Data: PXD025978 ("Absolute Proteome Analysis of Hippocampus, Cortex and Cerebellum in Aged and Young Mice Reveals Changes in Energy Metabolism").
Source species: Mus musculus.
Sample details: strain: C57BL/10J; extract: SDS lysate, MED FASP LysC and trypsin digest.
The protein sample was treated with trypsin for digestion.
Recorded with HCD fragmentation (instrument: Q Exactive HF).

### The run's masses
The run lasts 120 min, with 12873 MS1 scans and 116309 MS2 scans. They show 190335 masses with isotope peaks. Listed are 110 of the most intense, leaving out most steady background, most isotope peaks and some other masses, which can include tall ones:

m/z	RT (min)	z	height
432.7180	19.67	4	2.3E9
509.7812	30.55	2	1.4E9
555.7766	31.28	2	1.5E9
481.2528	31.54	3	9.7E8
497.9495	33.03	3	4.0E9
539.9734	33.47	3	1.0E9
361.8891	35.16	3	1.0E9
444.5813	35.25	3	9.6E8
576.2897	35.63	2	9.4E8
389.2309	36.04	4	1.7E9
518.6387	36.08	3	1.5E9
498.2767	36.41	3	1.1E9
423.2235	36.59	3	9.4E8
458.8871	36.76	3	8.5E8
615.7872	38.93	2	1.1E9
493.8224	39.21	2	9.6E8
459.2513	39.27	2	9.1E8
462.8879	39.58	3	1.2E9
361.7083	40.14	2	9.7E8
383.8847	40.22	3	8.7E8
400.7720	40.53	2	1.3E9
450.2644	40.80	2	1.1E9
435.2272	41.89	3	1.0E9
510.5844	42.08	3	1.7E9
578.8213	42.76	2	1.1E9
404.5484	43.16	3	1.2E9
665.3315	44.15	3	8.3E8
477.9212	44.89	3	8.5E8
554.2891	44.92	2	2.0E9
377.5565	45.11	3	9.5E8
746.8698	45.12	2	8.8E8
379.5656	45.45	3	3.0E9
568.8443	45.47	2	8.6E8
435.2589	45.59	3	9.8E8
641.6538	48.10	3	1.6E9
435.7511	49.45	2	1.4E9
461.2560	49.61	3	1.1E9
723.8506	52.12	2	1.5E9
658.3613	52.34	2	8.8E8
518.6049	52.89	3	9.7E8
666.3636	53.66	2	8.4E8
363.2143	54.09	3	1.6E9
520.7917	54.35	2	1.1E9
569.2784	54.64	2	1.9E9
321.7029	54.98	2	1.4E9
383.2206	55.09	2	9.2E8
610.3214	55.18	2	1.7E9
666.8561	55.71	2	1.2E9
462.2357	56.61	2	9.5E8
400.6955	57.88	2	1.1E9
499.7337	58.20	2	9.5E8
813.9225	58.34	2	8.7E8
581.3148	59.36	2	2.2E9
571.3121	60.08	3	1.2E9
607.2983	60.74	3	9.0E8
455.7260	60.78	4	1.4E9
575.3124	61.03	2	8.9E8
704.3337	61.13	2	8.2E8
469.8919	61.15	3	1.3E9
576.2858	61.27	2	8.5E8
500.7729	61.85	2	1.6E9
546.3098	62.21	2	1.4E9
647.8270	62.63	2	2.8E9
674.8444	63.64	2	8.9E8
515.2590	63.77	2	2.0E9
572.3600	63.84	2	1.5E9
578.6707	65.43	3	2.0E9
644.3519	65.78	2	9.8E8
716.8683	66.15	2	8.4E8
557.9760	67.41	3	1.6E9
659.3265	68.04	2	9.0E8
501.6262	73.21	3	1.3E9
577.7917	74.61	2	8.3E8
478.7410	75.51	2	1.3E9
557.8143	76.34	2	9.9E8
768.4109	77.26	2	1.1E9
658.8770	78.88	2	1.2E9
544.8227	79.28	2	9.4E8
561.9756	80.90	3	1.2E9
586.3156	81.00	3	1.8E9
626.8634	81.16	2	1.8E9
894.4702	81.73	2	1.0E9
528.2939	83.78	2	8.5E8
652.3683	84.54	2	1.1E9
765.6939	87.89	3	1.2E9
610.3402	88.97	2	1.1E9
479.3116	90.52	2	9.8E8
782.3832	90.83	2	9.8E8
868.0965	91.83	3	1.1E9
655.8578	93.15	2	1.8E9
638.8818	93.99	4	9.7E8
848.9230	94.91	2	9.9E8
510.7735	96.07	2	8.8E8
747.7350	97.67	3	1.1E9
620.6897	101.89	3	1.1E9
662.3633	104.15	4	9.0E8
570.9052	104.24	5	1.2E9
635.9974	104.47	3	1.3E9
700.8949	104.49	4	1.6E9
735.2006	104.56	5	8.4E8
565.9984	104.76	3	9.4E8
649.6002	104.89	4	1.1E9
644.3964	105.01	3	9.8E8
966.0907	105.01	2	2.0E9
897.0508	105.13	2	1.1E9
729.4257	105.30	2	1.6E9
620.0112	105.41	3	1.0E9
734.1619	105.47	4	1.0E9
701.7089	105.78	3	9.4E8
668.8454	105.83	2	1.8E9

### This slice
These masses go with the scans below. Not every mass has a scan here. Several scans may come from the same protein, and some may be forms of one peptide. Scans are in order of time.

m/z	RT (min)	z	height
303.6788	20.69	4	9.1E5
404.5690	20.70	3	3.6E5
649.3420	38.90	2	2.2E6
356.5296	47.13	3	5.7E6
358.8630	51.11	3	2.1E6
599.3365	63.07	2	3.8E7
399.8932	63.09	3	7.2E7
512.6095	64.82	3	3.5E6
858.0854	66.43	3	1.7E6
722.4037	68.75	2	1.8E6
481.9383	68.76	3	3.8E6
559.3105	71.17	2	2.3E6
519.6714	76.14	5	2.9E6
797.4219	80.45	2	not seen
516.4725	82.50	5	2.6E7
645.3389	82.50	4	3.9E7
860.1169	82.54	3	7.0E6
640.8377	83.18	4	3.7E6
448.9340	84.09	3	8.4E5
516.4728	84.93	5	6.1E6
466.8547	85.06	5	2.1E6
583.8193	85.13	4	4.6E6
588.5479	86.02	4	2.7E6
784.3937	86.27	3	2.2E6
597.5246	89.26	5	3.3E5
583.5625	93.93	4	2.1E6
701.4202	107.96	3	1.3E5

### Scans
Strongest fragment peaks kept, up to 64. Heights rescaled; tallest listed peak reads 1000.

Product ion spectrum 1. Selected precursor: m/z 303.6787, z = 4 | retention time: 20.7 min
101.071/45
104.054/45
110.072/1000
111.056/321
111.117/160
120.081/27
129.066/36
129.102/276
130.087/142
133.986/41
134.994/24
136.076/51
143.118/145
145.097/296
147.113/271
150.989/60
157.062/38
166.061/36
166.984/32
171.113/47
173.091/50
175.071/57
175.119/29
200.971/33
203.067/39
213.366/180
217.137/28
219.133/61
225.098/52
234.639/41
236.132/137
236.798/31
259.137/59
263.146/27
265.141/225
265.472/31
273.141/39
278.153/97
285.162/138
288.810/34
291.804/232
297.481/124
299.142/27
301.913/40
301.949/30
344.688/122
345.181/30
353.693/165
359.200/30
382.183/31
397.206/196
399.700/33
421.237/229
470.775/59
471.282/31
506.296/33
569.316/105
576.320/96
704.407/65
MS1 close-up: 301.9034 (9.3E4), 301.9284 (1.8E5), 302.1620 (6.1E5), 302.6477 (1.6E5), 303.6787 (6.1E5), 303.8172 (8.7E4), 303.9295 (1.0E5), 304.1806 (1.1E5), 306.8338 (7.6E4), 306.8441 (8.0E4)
Likeliest peptide: VTAVHKANIMK - 0.99
From: Isocitrate dehydrogenase [NAD] subunit gamma 1, mitochondrial (Idh3g, P70404)
Fragment ions: 147.11 is y1, 278.15 is y2, 576.32 is y5, 704.41 is y6, 421.24 is y7^2, 470.78 is y8^2, 506.30 is y9^2, 129.10 is y1-H2O, 130.09 is y1-NH3, 104.05 is imm M, 110.07 is imm H

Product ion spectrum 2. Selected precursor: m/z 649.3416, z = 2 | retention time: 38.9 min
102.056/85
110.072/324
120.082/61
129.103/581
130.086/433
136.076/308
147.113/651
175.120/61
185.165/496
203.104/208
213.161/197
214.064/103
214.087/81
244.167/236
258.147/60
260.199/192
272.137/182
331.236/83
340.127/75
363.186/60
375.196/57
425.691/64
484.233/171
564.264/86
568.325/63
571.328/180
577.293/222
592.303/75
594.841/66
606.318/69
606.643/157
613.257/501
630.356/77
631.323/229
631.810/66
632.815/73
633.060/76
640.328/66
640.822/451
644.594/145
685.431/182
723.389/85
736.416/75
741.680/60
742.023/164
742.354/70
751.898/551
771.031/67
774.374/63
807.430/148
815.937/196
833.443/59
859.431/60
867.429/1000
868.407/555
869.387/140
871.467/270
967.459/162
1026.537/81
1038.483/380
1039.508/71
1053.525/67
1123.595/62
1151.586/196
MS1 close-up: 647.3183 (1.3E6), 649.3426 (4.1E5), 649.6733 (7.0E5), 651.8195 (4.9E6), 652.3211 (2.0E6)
Likeliest peptide: RDPEDPSAVALK - 0.90
From: Phosphatidylinositol 4-kinase beta (Pi4kb, Q8BKC8)
Fragment ions: 147.11 is y1, 260.20 is y2, 331.24 is y3, 685.43 is y7, 1026.54 is y10, 272.14 is b2, 613.26 is b5, 967.46 is b9, 484.23 is b9^2, 1038.48 is b10, 1151.59 is b11, 129.10 is y1-H2O, 130.09 is y1-NH3, 425.69 is b8-H2O^2, 640.33 is p-H2O^2, 640.82 is p-NH3^2, 258.15 is internal SAV, 102.06 is imm E

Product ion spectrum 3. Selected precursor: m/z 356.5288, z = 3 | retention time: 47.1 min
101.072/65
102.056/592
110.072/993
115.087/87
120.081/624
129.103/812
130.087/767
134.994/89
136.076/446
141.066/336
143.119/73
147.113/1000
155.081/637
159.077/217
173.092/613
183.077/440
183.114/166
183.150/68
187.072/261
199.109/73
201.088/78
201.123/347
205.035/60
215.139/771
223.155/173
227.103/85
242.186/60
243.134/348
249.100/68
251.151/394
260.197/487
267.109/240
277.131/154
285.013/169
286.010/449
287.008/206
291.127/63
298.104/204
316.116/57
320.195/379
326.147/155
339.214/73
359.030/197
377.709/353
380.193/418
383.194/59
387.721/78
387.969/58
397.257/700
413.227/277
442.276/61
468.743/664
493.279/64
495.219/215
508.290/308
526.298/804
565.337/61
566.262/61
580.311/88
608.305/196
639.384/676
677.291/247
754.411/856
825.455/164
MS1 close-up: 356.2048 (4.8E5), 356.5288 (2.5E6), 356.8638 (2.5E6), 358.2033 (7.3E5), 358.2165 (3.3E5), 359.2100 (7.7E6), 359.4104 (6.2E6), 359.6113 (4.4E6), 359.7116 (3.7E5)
Likeliest peptide: IEADLEHLK - 0.99
From: Rho guanine nucleotide exchange factor 12 (Arhgef12, Q8R4H2)
Fragment ions: 147.11 is y1, 260.20 is y2, 397.26 is y3, 526.30 is y4, 639.38 is y5, 320.20 is y5^2, 754.41 is y6, 377.71 is y6^2, 825.46 is y7, 413.23 is y7^2, 243.13 is b2, 129.10 is y1-H2O, 130.09 is y1-NH3, 242.19 is y2-H2O, 508.29 is y4-H2O, 468.74 is y8-H2O^2, 215.14 is a2, 159.08 is internal AD-CO, 173.09 is internal EA-CO, 183.08 is internal EA-H2O, 187.07 is internal AD, 201.09 is internal EA, 223.16 is internal HL-CO, 249.10 is internal EH-H2O, 251.15 is internal HL, 267.11 is internal EH, 298.10 is internal EAD-H2O, 316.12 is internal EAD, 380.19 is internal LEH, 493.28 is internal LEHL, 495.22 is internal DLEH, 102.06 is imm E, 110.07 is imm H

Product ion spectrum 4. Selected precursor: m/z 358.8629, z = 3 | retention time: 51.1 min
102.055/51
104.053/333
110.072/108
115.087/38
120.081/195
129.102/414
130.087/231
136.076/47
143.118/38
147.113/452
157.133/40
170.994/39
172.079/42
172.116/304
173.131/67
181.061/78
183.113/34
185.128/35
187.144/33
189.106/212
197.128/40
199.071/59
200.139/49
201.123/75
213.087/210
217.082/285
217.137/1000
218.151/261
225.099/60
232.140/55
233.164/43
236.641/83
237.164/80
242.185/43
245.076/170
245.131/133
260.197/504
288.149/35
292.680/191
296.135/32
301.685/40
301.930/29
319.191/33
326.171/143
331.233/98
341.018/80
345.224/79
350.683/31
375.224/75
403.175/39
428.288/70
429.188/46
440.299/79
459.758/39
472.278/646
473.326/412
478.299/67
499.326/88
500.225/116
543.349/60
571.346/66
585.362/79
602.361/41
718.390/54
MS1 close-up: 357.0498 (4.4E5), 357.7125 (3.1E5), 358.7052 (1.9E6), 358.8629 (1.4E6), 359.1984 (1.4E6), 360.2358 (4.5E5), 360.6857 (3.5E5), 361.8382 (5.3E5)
Likeliest peptide: ASHFGPFIAK - 0.99
From: Alpha-tocopherol transfer protein-like (Ttpal, Q9D3D0)
Fragment ions: 147.11 is y1, 218.15 is y2, 331.23 is y3, 478.30 is y4, 296.14 is b3, 500.23 is b5, 129.10 is y1-H2O, 130.09 is y1-NH3, 200.14 is y2-H2O, 201.12 is y2-NH3, 110.07 is imm H, 120.08 is imm F

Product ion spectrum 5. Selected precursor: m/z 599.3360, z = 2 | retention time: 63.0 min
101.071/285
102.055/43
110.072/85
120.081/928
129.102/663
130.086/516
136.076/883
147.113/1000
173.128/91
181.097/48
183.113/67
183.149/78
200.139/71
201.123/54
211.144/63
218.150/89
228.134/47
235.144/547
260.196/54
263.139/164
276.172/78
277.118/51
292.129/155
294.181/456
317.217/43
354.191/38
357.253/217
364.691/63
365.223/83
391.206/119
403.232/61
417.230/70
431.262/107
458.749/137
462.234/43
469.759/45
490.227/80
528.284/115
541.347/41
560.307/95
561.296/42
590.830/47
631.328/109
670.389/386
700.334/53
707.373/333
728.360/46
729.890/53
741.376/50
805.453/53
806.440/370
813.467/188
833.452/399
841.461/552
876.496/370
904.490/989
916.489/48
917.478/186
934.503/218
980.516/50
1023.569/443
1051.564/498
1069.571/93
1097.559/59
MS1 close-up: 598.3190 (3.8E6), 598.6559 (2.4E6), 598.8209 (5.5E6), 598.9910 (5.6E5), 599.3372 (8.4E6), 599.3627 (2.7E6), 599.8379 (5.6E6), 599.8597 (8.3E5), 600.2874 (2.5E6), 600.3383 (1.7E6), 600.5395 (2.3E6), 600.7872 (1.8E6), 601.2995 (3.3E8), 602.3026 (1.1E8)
Likeliest peptide: SLRIAEYAFK - 0.99
From: Isocitrate dehydrogenase [NAD] subunit gamma 1, mitochondrial (Idh3g, P70404)
Fragment ions: 147.11 is y1, 294.18 is y2, 365.22 is y3, 528.28 is y4, 728.36 is y6, 201.12 is b2, 541.35 is b5, 670.39 is b6, 833.45 is b7, 417.23 is b7^2, 904.49 is b8, 1051.56 is b9, 129.10 is y1-H2O, 130.09 is y1-NH3, 276.17 is y2-H2O, 980.52 is y8-NH3, 183.11 is b2-H2O, 173.13 is a2, 805.45 is a7, 876.50 is a8, 1023.57 is a9, 590.83 is p-NH3^2, 102.06 is imm E, 120.08 is imm F, 136.08 is imm Y
Probable second peptide in the scan: VYQVFENVAK [z=2] - 218.15 is y2, 263.14 is b2, 317.22 is y3, 431.26 is y4, 560.31 is y5, 707.37 is y6, 806.44 is y7, 934.50 is y8, 1097.56 is y9

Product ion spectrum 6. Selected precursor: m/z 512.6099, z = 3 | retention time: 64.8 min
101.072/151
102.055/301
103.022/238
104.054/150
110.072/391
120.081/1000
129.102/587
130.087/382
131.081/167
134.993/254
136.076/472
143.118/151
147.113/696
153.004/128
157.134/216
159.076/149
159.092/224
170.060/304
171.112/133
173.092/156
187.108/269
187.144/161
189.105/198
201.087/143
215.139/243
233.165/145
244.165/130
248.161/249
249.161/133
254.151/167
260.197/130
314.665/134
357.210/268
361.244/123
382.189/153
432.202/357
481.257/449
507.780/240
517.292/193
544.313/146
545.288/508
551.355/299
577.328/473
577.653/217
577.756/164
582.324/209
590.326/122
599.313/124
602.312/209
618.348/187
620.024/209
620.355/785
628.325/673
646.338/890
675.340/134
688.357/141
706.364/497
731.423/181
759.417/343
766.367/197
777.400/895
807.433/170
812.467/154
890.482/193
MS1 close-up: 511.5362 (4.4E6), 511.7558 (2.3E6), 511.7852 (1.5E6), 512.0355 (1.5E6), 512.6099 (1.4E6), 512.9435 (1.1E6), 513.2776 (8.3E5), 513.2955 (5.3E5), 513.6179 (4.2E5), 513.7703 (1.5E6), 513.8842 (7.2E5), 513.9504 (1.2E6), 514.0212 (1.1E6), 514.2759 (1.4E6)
Likeliest peptide: RSMGLTLAESELTK - 0.99
From: Rho guanine nucleotide exchange factor 12 (Arhgef12, Q8R4H2)
Fragment ions: 147.11 is y1, 248.16 is y2, 361.24 is y3, 577.33 is y5, 706.36 is y6, 777.40 is y7, 890.48 is y8, 432.20 is b4, 545.29 is b5, 646.34 is b6, 759.42 is b7, 129.10 is y1-H2O, 130.09 is y1-NH3, 688.36 is y6-H2O, 628.33 is b6-H2O, 314.67 is b6-H2O^2, 517.29 is a5, 731.42 is a7, 102.06 is imm E, 104.05 is imm M

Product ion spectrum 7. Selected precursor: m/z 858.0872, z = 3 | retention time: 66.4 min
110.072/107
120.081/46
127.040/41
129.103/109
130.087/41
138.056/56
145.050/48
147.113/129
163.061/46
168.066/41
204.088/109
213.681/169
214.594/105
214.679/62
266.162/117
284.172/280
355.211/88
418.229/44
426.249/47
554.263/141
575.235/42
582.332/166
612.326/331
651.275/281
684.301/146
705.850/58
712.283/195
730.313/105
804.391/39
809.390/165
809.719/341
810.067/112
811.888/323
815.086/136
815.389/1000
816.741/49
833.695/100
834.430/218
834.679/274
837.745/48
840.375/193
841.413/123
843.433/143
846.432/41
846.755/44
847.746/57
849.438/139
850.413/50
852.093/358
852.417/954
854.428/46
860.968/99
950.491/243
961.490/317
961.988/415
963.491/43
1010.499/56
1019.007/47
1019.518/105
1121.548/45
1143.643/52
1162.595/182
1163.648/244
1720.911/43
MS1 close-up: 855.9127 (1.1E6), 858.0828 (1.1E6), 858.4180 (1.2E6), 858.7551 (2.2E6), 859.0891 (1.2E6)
Likeliest peptide: unidentified

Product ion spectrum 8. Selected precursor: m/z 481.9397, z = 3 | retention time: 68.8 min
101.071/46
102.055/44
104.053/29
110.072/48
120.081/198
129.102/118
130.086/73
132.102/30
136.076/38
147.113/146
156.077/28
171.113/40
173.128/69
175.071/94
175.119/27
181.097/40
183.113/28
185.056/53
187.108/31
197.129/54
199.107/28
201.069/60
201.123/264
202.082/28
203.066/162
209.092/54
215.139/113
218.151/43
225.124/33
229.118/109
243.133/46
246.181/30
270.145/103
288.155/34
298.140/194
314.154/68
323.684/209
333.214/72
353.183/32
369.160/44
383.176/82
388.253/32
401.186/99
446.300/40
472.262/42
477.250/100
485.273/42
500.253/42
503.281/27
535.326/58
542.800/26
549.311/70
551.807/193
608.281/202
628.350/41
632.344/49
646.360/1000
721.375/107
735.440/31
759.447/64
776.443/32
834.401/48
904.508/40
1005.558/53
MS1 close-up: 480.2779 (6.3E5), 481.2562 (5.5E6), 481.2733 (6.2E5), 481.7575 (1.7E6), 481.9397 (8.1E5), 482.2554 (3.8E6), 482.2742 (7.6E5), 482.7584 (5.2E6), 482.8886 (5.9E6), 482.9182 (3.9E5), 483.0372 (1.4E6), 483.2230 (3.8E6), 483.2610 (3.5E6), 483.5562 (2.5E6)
Likeliest peptide: DIIPTQMQRLTK - 0.99
From: Rho guanine nucleotide exchange factor 12 (Arhgef12, Q8R4H2)
Fragment ions: 147.11 is y1, 776.44 is y6, 904.51 is y7, 1005.56 is y8, 503.28 is y8^2, 551.81 is y9^2, 229.12 is b2, 129.10 is y1-H2O, 130.09 is y1-NH3, 542.80 is y9-H2O^2, 201.12 is a2, 101.07 is imm Q, 104.05 is imm M

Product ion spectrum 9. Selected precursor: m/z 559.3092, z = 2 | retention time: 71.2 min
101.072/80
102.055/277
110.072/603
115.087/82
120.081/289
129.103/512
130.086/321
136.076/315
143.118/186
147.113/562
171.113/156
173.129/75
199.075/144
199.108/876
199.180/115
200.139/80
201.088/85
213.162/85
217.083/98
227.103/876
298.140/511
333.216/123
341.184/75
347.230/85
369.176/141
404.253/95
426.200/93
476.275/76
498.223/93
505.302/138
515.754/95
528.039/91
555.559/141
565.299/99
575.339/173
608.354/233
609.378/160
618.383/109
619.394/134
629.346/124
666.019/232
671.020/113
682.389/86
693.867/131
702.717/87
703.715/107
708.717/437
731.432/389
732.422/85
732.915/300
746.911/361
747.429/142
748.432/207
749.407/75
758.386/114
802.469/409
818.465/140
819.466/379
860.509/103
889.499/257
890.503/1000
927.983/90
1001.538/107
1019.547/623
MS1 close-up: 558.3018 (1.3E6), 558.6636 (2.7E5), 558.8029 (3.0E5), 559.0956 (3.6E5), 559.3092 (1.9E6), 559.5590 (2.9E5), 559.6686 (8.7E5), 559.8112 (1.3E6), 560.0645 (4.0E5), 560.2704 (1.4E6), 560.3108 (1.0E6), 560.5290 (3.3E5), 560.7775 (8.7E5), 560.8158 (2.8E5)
Likeliest peptide: ESVAGVVESLK - 0.99
From: Isocitrate dehydrogenase [NAD] subunit gamma 1, mitochondrial (Idh3g, P70404)
Fragment ions: 147.11 is y1, 347.23 is y3, 476.28 is y4, 575.34 is y5, 731.43 is y7, 802.47 is y8, 217.08 is b2, 129.10 is y1-H2O, 130.09 is y1-NH3, 199.08 is b2-H2O, 298.14 is b3-H2O, 369.18 is b4-H2O, 426.20 is b5-H2O, 102.06 is a1

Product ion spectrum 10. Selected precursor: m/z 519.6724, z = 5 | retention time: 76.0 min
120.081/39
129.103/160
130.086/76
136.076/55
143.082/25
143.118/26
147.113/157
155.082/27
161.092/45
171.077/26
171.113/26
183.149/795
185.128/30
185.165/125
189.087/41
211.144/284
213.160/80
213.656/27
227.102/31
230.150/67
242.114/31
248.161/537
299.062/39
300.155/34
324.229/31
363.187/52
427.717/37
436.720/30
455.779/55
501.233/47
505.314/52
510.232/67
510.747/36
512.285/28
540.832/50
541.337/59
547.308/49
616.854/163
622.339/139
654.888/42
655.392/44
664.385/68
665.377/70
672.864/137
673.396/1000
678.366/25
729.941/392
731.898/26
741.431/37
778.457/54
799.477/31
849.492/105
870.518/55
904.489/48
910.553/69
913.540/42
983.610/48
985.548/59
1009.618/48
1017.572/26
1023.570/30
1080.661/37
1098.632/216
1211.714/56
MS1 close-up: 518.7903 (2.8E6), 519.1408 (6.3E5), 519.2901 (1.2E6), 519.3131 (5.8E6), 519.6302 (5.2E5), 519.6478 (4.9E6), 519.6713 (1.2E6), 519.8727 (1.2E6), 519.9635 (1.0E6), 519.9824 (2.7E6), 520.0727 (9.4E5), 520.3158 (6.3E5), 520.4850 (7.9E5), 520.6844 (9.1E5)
Likeliest peptide: YGGRHTVTM[Oxidation]IPGDGIGPELMLHVK - 0.60; something else - 0.40
From: Isocitrate dehydrogenase [NAD] subunit gamma 1, mitochondrial (Idh3g, P70404), if the peptide is right
Fragment ions: 147.11 is y1, 1023.57 is y9, 512.29 is y9^2, 731.90 is y14^2, 436.72 is b8^2, 510.23 is b9^2, 129.10 is y1-H2O, 130.09 is y1-NH3, 427.72 is b8-H2O^2, 501.23 is b9-H2O^2, 136.08 is imm Y

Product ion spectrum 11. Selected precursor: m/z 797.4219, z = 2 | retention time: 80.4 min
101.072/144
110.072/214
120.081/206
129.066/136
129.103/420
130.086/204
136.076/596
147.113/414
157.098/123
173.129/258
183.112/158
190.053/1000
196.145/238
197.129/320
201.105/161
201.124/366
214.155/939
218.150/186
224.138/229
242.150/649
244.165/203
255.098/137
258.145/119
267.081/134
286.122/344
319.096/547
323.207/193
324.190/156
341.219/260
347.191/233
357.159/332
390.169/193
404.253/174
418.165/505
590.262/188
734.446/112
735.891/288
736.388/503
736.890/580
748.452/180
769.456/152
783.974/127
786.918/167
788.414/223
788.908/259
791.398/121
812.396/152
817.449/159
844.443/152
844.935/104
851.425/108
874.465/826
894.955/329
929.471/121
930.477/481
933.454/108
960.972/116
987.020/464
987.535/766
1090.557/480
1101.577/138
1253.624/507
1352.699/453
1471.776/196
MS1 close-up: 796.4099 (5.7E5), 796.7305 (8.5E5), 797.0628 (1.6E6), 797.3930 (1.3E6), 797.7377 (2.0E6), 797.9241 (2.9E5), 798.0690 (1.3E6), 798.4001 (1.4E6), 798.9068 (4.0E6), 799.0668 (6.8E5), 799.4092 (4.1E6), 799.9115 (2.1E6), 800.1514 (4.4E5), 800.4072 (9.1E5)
Likeliest peptide: QIVYCIGGENLSVAK - 0.99
From: 26S proteasome non-ATPase regulatory subunit 5 (Psmd5, Q8BJY1)
Fragment ions: 147.11 is y1, 218.15 is y2, 404.25 is y4, 817.45 is y8, 874.47 is y9, 1090.56 is y11, 1253.62 is y12, 1352.70 is y13, 242.15 is b2, 341.22 is b3, 129.10 is y1-H2O, 130.09 is y1-NH3, 201.12 is y2-NH3, 224.14 is b2-H2O, 323.21 is b3-H2O, 324.19 is b3-NH3, 590.26 is b5-NH3, 101.07 is a1, 214.16 is a2, 788.41 is p-H2O^2, 788.91 is p-NH3^2, 258.15 is internal SVA, 267.08 is internal YC, 136.08 is imm Y

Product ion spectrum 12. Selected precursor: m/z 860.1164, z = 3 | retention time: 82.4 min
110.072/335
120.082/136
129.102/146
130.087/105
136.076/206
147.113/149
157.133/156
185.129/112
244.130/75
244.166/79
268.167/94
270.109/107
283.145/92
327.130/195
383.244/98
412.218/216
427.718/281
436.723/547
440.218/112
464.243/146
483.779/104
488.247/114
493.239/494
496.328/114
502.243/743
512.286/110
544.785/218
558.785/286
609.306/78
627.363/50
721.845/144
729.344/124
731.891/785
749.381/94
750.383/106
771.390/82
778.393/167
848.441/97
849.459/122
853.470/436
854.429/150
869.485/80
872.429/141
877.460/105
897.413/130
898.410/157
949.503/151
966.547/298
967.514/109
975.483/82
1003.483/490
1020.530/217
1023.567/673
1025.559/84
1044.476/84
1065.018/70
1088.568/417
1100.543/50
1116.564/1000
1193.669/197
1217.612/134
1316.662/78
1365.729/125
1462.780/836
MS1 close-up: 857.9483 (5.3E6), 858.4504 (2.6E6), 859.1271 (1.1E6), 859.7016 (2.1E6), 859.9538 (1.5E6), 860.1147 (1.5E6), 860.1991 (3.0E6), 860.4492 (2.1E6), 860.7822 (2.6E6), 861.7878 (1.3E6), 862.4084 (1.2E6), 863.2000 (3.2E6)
Likeliest peptide: YGGRHTVTMIPGDGIGPELMLHVK - 0.99
From: Isocitrate dehydrogenase [NAD] subunit gamma 1, mitochondrial (Idh3g, P70404)
Fragment ions: 147.11 is y1, 383.24 is y3, 496.33 is y4, 627.36 is y5, 869.49 is y7, 966.55 is y8, 483.78 is y8^2, 1023.57 is y9, 512.29 is y9^2, 1193.67 is y11, 1365.73 is y13, 1462.78 is y14, 731.89 is y14^2, 771.39 is b7, 872.43 is b8, 436.72 is b8^2, 1003.48 is b9, 502.24 is b9^2, 1116.56 is b10, 558.79 is b10^2, 721.85 is b14^2, 778.39 is b15^2, 129.10 is y1-H2O, 130.09 is y1-NH3, 949.50 is y8-NH3, 427.72 is b8-H2O^2, 493.24 is b9-H2O^2, 975.48 is a9, 1088.57 is a10, 854.43 is p-NH3^3, 268.17 is internal IPG, 270.11 is internal PGD, 327.13 is internal PGDG, 440.22 is internal PGDGI, 110.07 is imm H, 136.08 is imm Y

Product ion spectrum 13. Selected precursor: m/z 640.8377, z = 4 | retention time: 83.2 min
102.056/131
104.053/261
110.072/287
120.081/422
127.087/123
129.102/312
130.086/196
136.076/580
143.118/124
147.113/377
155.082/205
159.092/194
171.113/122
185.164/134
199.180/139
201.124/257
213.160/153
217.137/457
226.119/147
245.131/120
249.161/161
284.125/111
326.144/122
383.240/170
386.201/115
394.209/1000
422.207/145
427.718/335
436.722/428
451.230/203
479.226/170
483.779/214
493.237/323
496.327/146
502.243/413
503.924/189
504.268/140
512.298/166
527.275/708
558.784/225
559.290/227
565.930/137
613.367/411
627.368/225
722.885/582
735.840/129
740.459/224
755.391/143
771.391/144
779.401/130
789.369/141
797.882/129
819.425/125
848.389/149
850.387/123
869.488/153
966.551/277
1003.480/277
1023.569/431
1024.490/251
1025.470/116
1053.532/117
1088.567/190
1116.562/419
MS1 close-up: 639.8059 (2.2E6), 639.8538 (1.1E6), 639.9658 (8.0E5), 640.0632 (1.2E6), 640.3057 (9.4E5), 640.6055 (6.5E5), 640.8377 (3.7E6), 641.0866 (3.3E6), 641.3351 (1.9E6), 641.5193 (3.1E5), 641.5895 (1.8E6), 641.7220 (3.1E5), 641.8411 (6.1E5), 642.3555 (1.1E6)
Compared with scan 12, this peptide measures about 18.01 Da lighter. Recurring here: scan 12's y1, y3, y4, y5, y7, y8, y8^2 and y9. Moved by the same mass, divided by the ion's charge: that scan's y14^2 to 722.89.
Likeliest peptide: YGGRHTVTMIPGD[Dehydrated]GIGPELMLHVK - 0.85; something else - 0.15
From: Isocitrate dehydrogenase [NAD] subunit gamma 1, mitochondrial (Idh3g, P70404)
Fragment ions: 147.11 is y1, 383.24 is y3, 496.33 is y4, 627.37 is y5, 740.46 is y6, 869.49 is y7, 966.55 is y8, 483.78 is y8^2, 1023.57 is y9, 722.89 is y14^2, 771.39 is b7, 386.20 is b7^2, 436.72 is b8^2, 1003.48 is b9, 502.24 is b9^2, 1116.56 is b10, 558.78 is b10^2, 129.10 is y1-H2O, 130.09 is y1-NH3, 427.72 is b8-H2O^2, 493.24 is b9-H2O^2, 1024.49 is b20-NH3^2, 1088.57 is a10, 127.09 is internal PG-CO, 143.12 is internal GI-CO, 155.08 is internal PG, 171.11 is internal GI, 201.12 is internal TV, 217.14 is internal MI-CO, 245.13 is internal MI, 284.13 is internal GPE, 422.21 is internal PGD[Dehydrated]GI, 479.23 is internal PGD[Dehydrated]GIG, 102.06 is imm E, 104.05 is imm M, 110.07 is imm H, 136.08 is imm Y, 559.29 is b10^2+i

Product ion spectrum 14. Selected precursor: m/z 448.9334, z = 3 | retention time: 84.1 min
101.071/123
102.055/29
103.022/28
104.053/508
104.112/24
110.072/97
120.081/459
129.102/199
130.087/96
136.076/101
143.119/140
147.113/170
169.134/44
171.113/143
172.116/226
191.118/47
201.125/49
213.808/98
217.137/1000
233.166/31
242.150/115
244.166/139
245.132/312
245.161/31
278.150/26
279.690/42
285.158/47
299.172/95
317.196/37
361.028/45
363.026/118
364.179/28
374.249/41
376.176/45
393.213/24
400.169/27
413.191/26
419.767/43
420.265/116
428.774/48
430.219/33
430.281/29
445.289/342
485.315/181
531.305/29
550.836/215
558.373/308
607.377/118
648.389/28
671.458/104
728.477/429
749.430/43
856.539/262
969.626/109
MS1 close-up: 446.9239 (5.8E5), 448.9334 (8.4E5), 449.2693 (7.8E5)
Likeliest peptide: MLMLQGLIAARK - 0.99
From: Phosphatidylinositol 4-kinase beta (Pi4kb, Q8BKC8)
Fragment ions: 147.11 is y1, 374.25 is y3, 445.29 is y4, 558.37 is y5, 279.69 is y5^2, 671.46 is y6, 728.48 is y7, 856.54 is y8, 428.77 is y8^2, 969.63 is y9, 485.32 is y9^2, 550.84 is y10^2, 607.38 is y11^2, 245.13 is b2, 376.18 is b3, 129.10 is y1-H2O, 130.09 is y1-NH3, 217.14 is a2, 143.12 is internal GL-CO, 171.11 is internal GL, 242.15 is internal LQ, 299.17 is internal LQG, 101.07 is imm Q, 104.05 is imm M

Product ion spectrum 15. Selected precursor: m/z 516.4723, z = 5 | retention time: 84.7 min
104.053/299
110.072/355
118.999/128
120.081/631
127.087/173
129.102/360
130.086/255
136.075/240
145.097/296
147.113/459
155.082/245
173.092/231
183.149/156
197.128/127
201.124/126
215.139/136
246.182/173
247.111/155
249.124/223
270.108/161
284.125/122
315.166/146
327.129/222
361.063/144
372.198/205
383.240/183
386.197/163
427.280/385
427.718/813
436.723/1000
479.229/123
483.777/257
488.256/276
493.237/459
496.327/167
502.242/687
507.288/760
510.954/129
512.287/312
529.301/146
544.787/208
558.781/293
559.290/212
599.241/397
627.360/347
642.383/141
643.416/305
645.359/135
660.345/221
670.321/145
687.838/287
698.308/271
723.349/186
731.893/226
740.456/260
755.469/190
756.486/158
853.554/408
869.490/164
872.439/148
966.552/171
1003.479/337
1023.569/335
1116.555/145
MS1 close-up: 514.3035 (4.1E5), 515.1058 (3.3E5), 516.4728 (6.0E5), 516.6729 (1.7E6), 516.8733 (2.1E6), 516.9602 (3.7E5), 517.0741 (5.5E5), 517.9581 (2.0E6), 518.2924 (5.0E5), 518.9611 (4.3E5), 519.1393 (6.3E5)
The same neutral mass as scan 12, at another charge, but 2 min later. The peaks in common include scan 12's y4, y5, y7, y8, y8^2, y9, y9^2 and y14^2.
Likeliest peptide: YGGRHTVTMIPGDGIGPELMLHVK - 0.99
From: Isocitrate dehydrogenase [NAD] subunit gamma 1, mitochondrial (Idh3g, P70404)
Fragment ions: 147.11 is y1, 246.18 is y2, 383.24 is y3, 496.33 is y4, 627.36 is y5, 740.46 is y6, 869.49 is y7, 966.55 is y8, 483.78 is y8^2, 1023.57 is y9, 512.29 is y9^2, 731.89 is y14^2, 488.26 is y14^3, 386.20 is b7^2, 872.44 is b8, 436.72 is b8^2, 1003.48 is b9, 502.24 is b9^2, 1116.56 is b10, 558.78 is b10^2, 129.10 is y1-H2O, 130.09 is y1-NH3, 427.72 is b8-H2O^2, 493.24 is b9-H2O^2, 127.09 is internal PG-CO, 155.08 is internal PG, 201.12 is internal TV, 270.11 is internal PGD, 284.13 is internal GPE, 327.13 is internal PGDG, 104.05 is imm M, 110.07 is imm H, 136.08 is imm Y

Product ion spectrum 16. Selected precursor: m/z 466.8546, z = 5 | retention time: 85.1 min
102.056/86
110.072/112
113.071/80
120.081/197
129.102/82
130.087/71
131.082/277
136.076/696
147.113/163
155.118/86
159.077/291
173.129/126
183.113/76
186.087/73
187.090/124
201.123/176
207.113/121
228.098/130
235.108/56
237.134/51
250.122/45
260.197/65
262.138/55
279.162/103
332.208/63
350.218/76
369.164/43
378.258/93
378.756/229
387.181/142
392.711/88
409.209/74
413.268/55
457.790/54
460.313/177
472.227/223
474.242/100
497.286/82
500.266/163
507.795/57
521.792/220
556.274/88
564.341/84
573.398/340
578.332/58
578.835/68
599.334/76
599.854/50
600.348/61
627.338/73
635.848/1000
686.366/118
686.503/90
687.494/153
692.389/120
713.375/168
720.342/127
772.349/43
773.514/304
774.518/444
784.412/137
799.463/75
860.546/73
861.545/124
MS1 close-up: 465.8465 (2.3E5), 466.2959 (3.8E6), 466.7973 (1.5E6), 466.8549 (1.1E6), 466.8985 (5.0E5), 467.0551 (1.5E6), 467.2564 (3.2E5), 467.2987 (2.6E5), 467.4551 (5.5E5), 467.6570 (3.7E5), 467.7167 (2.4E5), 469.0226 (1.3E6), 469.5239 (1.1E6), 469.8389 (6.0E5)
Likeliest peptide: SRNNILRTSLDLYANVIHCK - 0.99
From: Isocitrate dehydrogenase [NAD] subunit gamma 1, mitochondrial (Idh3g, P70404)
Fragment ions: 147.11 is y1, 250.12 is y2, 387.18 is y3, 500.27 is y4, 599.33 is y5, 713.38 is y6, 784.41 is y7, 392.71 is y7^2, 474.24 is y8^2, 472.23 is b4, 521.79 is b9^2, 578.33 is b10^2, 635.85 is b11^2, 692.39 is b12^2, 129.10 is y1-H2O, 130.09 is y1-NH3, 627.34 is b11-NH3^2, 173.13 is internal SL-CO, 183.11 is internal SL-H2O, 186.09 is internal AN, 201.12 is internal SL, 207.11 is internal YA-CO, 235.11 is internal YA, 110.07 is imm H, 136.08 is imm Y, 578.84 is b10^2+i
Probable second peptide in the scan: HVLFEDTFFDK [z=3] - 237.13 is b2, 262.14 is y2, 350.22 is b3, 409.21 is y3, 497.29 is b4, 556.27 is y4, 772.35 is y6

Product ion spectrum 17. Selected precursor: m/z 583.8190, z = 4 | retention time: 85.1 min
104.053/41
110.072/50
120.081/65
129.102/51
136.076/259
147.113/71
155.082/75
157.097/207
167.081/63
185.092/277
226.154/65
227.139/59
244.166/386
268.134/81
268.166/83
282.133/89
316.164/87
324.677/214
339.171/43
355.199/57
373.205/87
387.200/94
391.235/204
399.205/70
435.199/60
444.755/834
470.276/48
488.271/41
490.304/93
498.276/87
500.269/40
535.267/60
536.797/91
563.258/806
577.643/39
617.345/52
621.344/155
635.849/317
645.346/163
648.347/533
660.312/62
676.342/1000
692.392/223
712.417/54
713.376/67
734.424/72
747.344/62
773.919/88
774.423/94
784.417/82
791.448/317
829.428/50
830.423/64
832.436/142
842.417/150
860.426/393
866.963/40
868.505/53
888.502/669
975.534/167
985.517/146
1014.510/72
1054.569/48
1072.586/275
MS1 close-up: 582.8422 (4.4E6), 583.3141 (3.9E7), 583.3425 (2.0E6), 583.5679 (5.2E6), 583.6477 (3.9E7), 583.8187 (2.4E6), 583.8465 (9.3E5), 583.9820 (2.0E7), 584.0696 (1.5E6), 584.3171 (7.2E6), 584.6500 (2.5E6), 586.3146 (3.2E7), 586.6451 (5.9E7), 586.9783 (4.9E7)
Likeliest peptide: SRNNILRTSLDLYANVIHCK with an M+2 precursor - 0.85; something else - 0.15
From: Isocitrate dehydrogenase [NAD] subunit gamma 1, mitochondrial (Idh3g, P70404)
Fragment ions: 147.11 is y1, 500.27 is y4, 713.38 is y6, 784.42 is y7, 635.85 is b11^2, 692.39 is b12^2, 773.92 is b13^2, 129.10 is y1-H2O, 110.07 is imm H, 136.08 is imm Y, 774.42 is b13^2+i

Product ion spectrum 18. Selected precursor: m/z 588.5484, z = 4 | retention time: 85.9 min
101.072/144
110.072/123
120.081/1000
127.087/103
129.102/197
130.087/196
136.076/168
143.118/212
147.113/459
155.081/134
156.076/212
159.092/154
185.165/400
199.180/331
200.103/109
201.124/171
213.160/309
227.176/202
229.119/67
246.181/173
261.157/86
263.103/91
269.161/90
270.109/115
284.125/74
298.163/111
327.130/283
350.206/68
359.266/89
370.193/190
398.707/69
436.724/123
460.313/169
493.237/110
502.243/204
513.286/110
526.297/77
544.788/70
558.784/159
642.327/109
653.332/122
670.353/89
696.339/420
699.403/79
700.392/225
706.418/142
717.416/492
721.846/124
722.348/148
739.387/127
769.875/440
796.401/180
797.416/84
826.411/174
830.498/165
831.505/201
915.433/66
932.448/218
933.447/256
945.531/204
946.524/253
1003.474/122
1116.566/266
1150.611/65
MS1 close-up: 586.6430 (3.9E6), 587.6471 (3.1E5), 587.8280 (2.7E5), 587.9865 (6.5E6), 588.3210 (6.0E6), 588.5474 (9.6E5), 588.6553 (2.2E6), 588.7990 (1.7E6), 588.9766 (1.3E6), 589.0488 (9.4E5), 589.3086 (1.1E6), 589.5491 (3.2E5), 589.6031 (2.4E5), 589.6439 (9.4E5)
Compared with scan 15, this peptide measures about 227.16 Da lighter. The peaks in common include that scan's b8^2, b9, b9^2, b10 and b10^2. Shifted by that mass: scan 15's y3 to 156.08 (y1 here), y4 to 269.16 (y2 here), y6 to 513.29 (y4 here), y7 to 642.33 (y5 here), y8 to 739.39 (y6 here).
Likeliest peptide: YGGRHTVTMIPGDGIGPELMLH - 0.90
From: Isocitrate dehydrogenase [NAD] subunit gamma 1, mitochondrial (Idh3g, P70404)
Fragment ions: 156.08 is y1, 269.16 is y2, 513.29 is y4, 642.33 is y5, 739.39 is y6, 370.19 is y6^2, 796.40 is y7, 398.71 is y7^2, 436.72 is b8^2, 1003.47 is b9, 502.24 is b9^2, 1116.57 is b10, 558.78 is b10^2, 721.85 is b14^2, 493.24 is b9-H2O^2, 769.88 is b15-NH3^2, 270.11 is internal PGD, 284.13 is internal GPE, 327.13 is internal PGDG, 110.07 is imm H, 136.08 is imm Y, 722.35 is b14^2+i

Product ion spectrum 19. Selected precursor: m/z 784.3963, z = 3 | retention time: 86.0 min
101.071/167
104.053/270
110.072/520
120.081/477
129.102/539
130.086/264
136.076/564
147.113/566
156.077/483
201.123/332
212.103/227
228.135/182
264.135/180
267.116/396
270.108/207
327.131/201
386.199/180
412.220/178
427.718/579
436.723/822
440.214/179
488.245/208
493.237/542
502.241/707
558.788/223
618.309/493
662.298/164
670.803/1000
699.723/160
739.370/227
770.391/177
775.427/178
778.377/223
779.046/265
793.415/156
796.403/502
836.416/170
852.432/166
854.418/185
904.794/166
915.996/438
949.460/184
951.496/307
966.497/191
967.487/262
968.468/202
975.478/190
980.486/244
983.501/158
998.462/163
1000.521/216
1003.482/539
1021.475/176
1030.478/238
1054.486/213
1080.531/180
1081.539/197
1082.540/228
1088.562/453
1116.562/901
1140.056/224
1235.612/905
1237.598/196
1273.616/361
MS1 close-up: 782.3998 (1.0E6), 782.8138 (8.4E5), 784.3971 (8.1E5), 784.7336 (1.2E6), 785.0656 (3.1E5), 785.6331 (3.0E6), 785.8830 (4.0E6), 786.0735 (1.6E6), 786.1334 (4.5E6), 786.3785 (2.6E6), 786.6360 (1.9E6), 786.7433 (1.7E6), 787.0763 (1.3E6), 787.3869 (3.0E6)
Same neutral mass as scan 18, in a different charge state and at about the same time. The peaks in common include scan 18's b8^2, b9, b9^2, b10, b10^2, y1 and y7.
Likeliest peptide: YGGRHTVTMIPGDGIGPELMLH - 0.90
From: Isocitrate dehydrogenase [NAD] subunit gamma 1, mitochondrial (Idh3g, P70404)
Fragment ions: 156.08 is y1, 796.40 is y7, 1081.54 is y10, 1235.61 is y12, 618.31 is y12^2, 386.20 is b7^2, 436.72 is b8^2, 1003.48 is b9, 502.24 is b9^2, 1116.56 is b10, 558.79 is b10^2, 854.42 is b8-H2O, 427.72 is b8-H2O^2, 493.24 is b9-H2O^2, 967.49 is b19-H2O^2, 975.48 is a9, 1088.56 is a10, 201.12 is internal TV, 228.14 is internal GIG, 270.11 is internal PGD, 327.13 is internal PGDG, 440.21 is internal PGDGI, 104.05 is imm M, 110.07 is imm H, 136.08 is imm Y, 1082.54 is y10+i

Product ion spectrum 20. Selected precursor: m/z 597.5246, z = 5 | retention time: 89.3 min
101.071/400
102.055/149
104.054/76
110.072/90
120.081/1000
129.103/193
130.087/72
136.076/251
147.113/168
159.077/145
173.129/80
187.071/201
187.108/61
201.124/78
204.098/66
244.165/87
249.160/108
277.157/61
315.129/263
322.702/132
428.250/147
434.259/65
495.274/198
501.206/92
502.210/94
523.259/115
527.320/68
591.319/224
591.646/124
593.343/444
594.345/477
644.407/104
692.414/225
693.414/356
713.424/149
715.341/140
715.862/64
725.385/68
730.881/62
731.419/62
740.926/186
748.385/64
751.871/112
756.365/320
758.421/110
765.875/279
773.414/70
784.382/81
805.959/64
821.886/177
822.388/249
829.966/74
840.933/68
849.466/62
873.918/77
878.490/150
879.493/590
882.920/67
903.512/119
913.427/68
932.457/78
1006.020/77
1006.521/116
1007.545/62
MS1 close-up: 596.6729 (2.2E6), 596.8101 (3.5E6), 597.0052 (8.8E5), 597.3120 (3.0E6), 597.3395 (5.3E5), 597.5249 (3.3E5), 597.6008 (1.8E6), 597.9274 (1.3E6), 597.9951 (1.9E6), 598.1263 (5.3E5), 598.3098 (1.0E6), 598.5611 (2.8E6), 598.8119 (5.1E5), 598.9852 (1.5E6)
Likeliest peptide: VEHHDLSVAGLQSPDRVLGLESPLISSK - 0.90
From: Rho guanine nucleotide exchange factor 12 (Arhgef12, Q8R4H2)
Fragment ions: 147.11 is y1, 434.26 is y4, 644.41 is y6, 322.70 is y6^2, 731.42 is y7, 805.96 is y15^2, 849.47 is y16^2, 523.26 is b10^2, 1006.02 is b19^2, 129.10 is y1-H2O, 130.09 is y1-NH3, 713.42 is y7-H2O, 784.38 is b15-H2O^2, 201.12 is a2, 101.07 is imm Q, 102.06 is imm E, 110.07 is imm H, 1006.52 is b19^2+i

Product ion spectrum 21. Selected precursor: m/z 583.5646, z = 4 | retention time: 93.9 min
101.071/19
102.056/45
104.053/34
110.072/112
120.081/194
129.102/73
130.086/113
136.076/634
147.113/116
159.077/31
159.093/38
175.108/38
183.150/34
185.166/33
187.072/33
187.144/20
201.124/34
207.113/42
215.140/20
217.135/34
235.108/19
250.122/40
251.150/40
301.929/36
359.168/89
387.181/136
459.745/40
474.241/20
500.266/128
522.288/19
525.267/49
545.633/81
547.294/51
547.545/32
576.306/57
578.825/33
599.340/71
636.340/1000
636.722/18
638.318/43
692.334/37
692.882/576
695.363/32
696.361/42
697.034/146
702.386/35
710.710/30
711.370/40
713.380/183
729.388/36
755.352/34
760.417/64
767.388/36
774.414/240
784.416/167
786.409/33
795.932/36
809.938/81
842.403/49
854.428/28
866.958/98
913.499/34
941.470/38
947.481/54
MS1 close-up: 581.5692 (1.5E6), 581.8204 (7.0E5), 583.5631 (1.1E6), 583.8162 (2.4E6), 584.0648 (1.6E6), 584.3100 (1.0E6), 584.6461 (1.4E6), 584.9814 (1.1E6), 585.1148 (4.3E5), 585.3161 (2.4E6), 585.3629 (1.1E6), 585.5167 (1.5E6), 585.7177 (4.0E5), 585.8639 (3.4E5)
Compared with scan 16, this peptide measures about 0.99 Da heavier. Shared peaks include scan 16's y1, y2, y3, y4, y5, y6, y7 and y8^2. Moved by the same mass, divided by the ion's charge: scan 16's b9^2 to 522.29, b10^2 to 578.83, b11^2 to 636.34, b12^2 to 692.88.
Likeliest peptide: SRN[Deamidated]NILRTSLDLYANVIHCK - 0.90; SRNN[Deamidated]ILRTSLDLYANVIHCK - 0.05
These differ only in where the modification sits.
From: Isocitrate dehydrogenase [NAD] subunit gamma 1, mitochondrial (Idh3g, P70404)
Fragment ions, assuming the first: 147.11 is y1, 250.12 is y2, 387.18 is y3, 500.27 is y4, 599.34 is y5, 713.38 is y6, 784.42 is y7, 947.48 is y8, 474.24 is y8^2, 359.17 is b3, 522.29 is b9^2, 578.83 is b10^2, 636.34 is b11^2, 692.88 is b12^2, 774.41 is b13^2, 809.94 is b14^2, 866.96 is b15^2, 129.10 is y1-H2O, 130.09 is y1-NH3, 767.39 is y7-NH3, 201.12 is internal SL, 207.11 is internal YA-CO, 235.11 is internal YA, 251.15 is internal IH, 110.07 is imm H, 136.08 is imm Y

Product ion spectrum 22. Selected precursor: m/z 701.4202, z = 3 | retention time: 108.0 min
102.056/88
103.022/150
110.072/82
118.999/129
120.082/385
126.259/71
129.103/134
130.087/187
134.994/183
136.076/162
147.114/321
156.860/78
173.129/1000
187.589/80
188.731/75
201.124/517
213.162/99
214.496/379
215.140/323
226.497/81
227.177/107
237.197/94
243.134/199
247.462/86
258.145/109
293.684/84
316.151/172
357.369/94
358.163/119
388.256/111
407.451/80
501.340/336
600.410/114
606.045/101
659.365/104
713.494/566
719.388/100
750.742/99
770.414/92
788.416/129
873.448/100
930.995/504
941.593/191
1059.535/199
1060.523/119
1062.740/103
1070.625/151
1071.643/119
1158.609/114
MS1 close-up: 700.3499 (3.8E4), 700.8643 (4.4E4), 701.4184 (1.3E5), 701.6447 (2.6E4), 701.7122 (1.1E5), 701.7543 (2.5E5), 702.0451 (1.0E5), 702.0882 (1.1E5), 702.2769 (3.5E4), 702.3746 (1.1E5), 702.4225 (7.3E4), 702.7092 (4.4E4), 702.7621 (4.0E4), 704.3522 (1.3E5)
Likeliest peptide: SIDLYTLLLEDILVLLQK - 0.99
From: Rho guanine nucleotide exchange factor 12 (Arhgef12, Q8R4H2)
Fragment ions: 147.11 is y1, 388.26 is y3, 501.34 is y4, 600.41 is y5, 713.49 is y6, 941.59 is y8, 201.12 is b2, 316.15 is b3, 129.10 is y1-H2O, 130.09 is y1-NH3, 258.15 is y2-NH3, 788.42 is b7-H2O, 173.13 is a2, 213.16 is internal LV, 215.14 is internal TL, 227.18 is internal LL, 243.13 is internal LE, 358.16 is internal LED, 102.06 is imm E, 136.08 is imm Y

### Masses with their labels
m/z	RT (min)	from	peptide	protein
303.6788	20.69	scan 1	VTAVHKANIMK	Idh3g
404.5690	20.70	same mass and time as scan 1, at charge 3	VTAVHKANIMK	Idh3g
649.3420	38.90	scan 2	RDPEDPSAVALK	Pi4kb
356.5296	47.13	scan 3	IEADLEHLK	Arhgef12
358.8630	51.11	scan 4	ASHFGPFIAK	Ttpal
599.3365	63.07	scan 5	SLRIAEYAFK	Idh3g
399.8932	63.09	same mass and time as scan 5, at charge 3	SLRIAEYAFK	Idh3g
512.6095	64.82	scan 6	RSMGLTLAESELTK	Arhgef12
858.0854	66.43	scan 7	unassigned	-
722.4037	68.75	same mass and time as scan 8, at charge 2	DIIPTQMQRLTK	Arhgef12
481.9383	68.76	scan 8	DIIPTQMQRLTK	Arhgef12
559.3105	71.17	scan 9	ESVAGVVESLK	Idh3g
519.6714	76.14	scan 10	YGGRHTVTM[Oxidation]IPGDGIGPELMLHVK (uncertain)	Idh3g, if the peptide is right
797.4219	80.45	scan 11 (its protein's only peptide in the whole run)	QIVYCIGGENLSVAK	Psmd5 (rests on one peptide)
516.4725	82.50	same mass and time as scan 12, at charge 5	YGGRHTVTMIPGDGIGPELMLHVK	Idh3g
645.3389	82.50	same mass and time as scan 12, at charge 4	YGGRHTVTMIPGDGIGPELMLHVK	Idh3g
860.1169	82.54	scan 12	YGGRHTVTMIPGDGIGPELMLHVK	Idh3g
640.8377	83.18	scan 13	YGGRHTVTMIPGD[Dehydrated]GIGPELMLHVK	Idh3g
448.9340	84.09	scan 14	MLMLQGLIAARK	Pi4kb
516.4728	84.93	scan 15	YGGRHTVTMIPGDGIGPELMLHVK	Idh3g
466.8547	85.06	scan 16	SRNNILRTSLDLYANVIHCK	Idh3g
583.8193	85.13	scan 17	SRNNILRTSLDLYANVIHCK with an M+2 precursor	Idh3g
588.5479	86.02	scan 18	YGGRHTVTMIPGDGIGPELMLH	Idh3g
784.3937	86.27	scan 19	YGGRHTVTMIPGDGIGPELMLH	Idh3g
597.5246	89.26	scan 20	VEHHDLSVAGLQSPDRVLGLESPLISSK	Arhgef12
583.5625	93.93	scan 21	SRN[Deamidated]NILRTSLDLYANVIHCK (site uncertain)	Idh3g
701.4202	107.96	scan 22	SIDLYTLLLEDILVLLQK	Arhgef12

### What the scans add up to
- Scans 1, 5, 9, 12, 13, 15, 16, 17, 18, 19 and 21: 6 peptides of Isocitrate dehydrogenase [NAD] subunit gamma 1, mitochondrial (Idh3g, P70404). These scans cover residues 51-74, 130-149, 180-190, 197-206 and 216-226 of its 393 residues. Scan 10 may belong here too.
- Scans 2 and 14: 2 peptides of Phosphatidylinositol 4-kinase beta (Pi4kb, Q8BKC8). These scans cover residues 523-534 and 731-742 of its 816 residues.
- Scans 3, 6, 8, 20 and 22: 5 peptides of Rho guanine nucleotide exchange factor 12 (Arhgef12, Q8R4H2). These scans cover residues 487-500, 928-939, 1035-1052, 1164-1191 and 1509-1517 of its 1543 residues.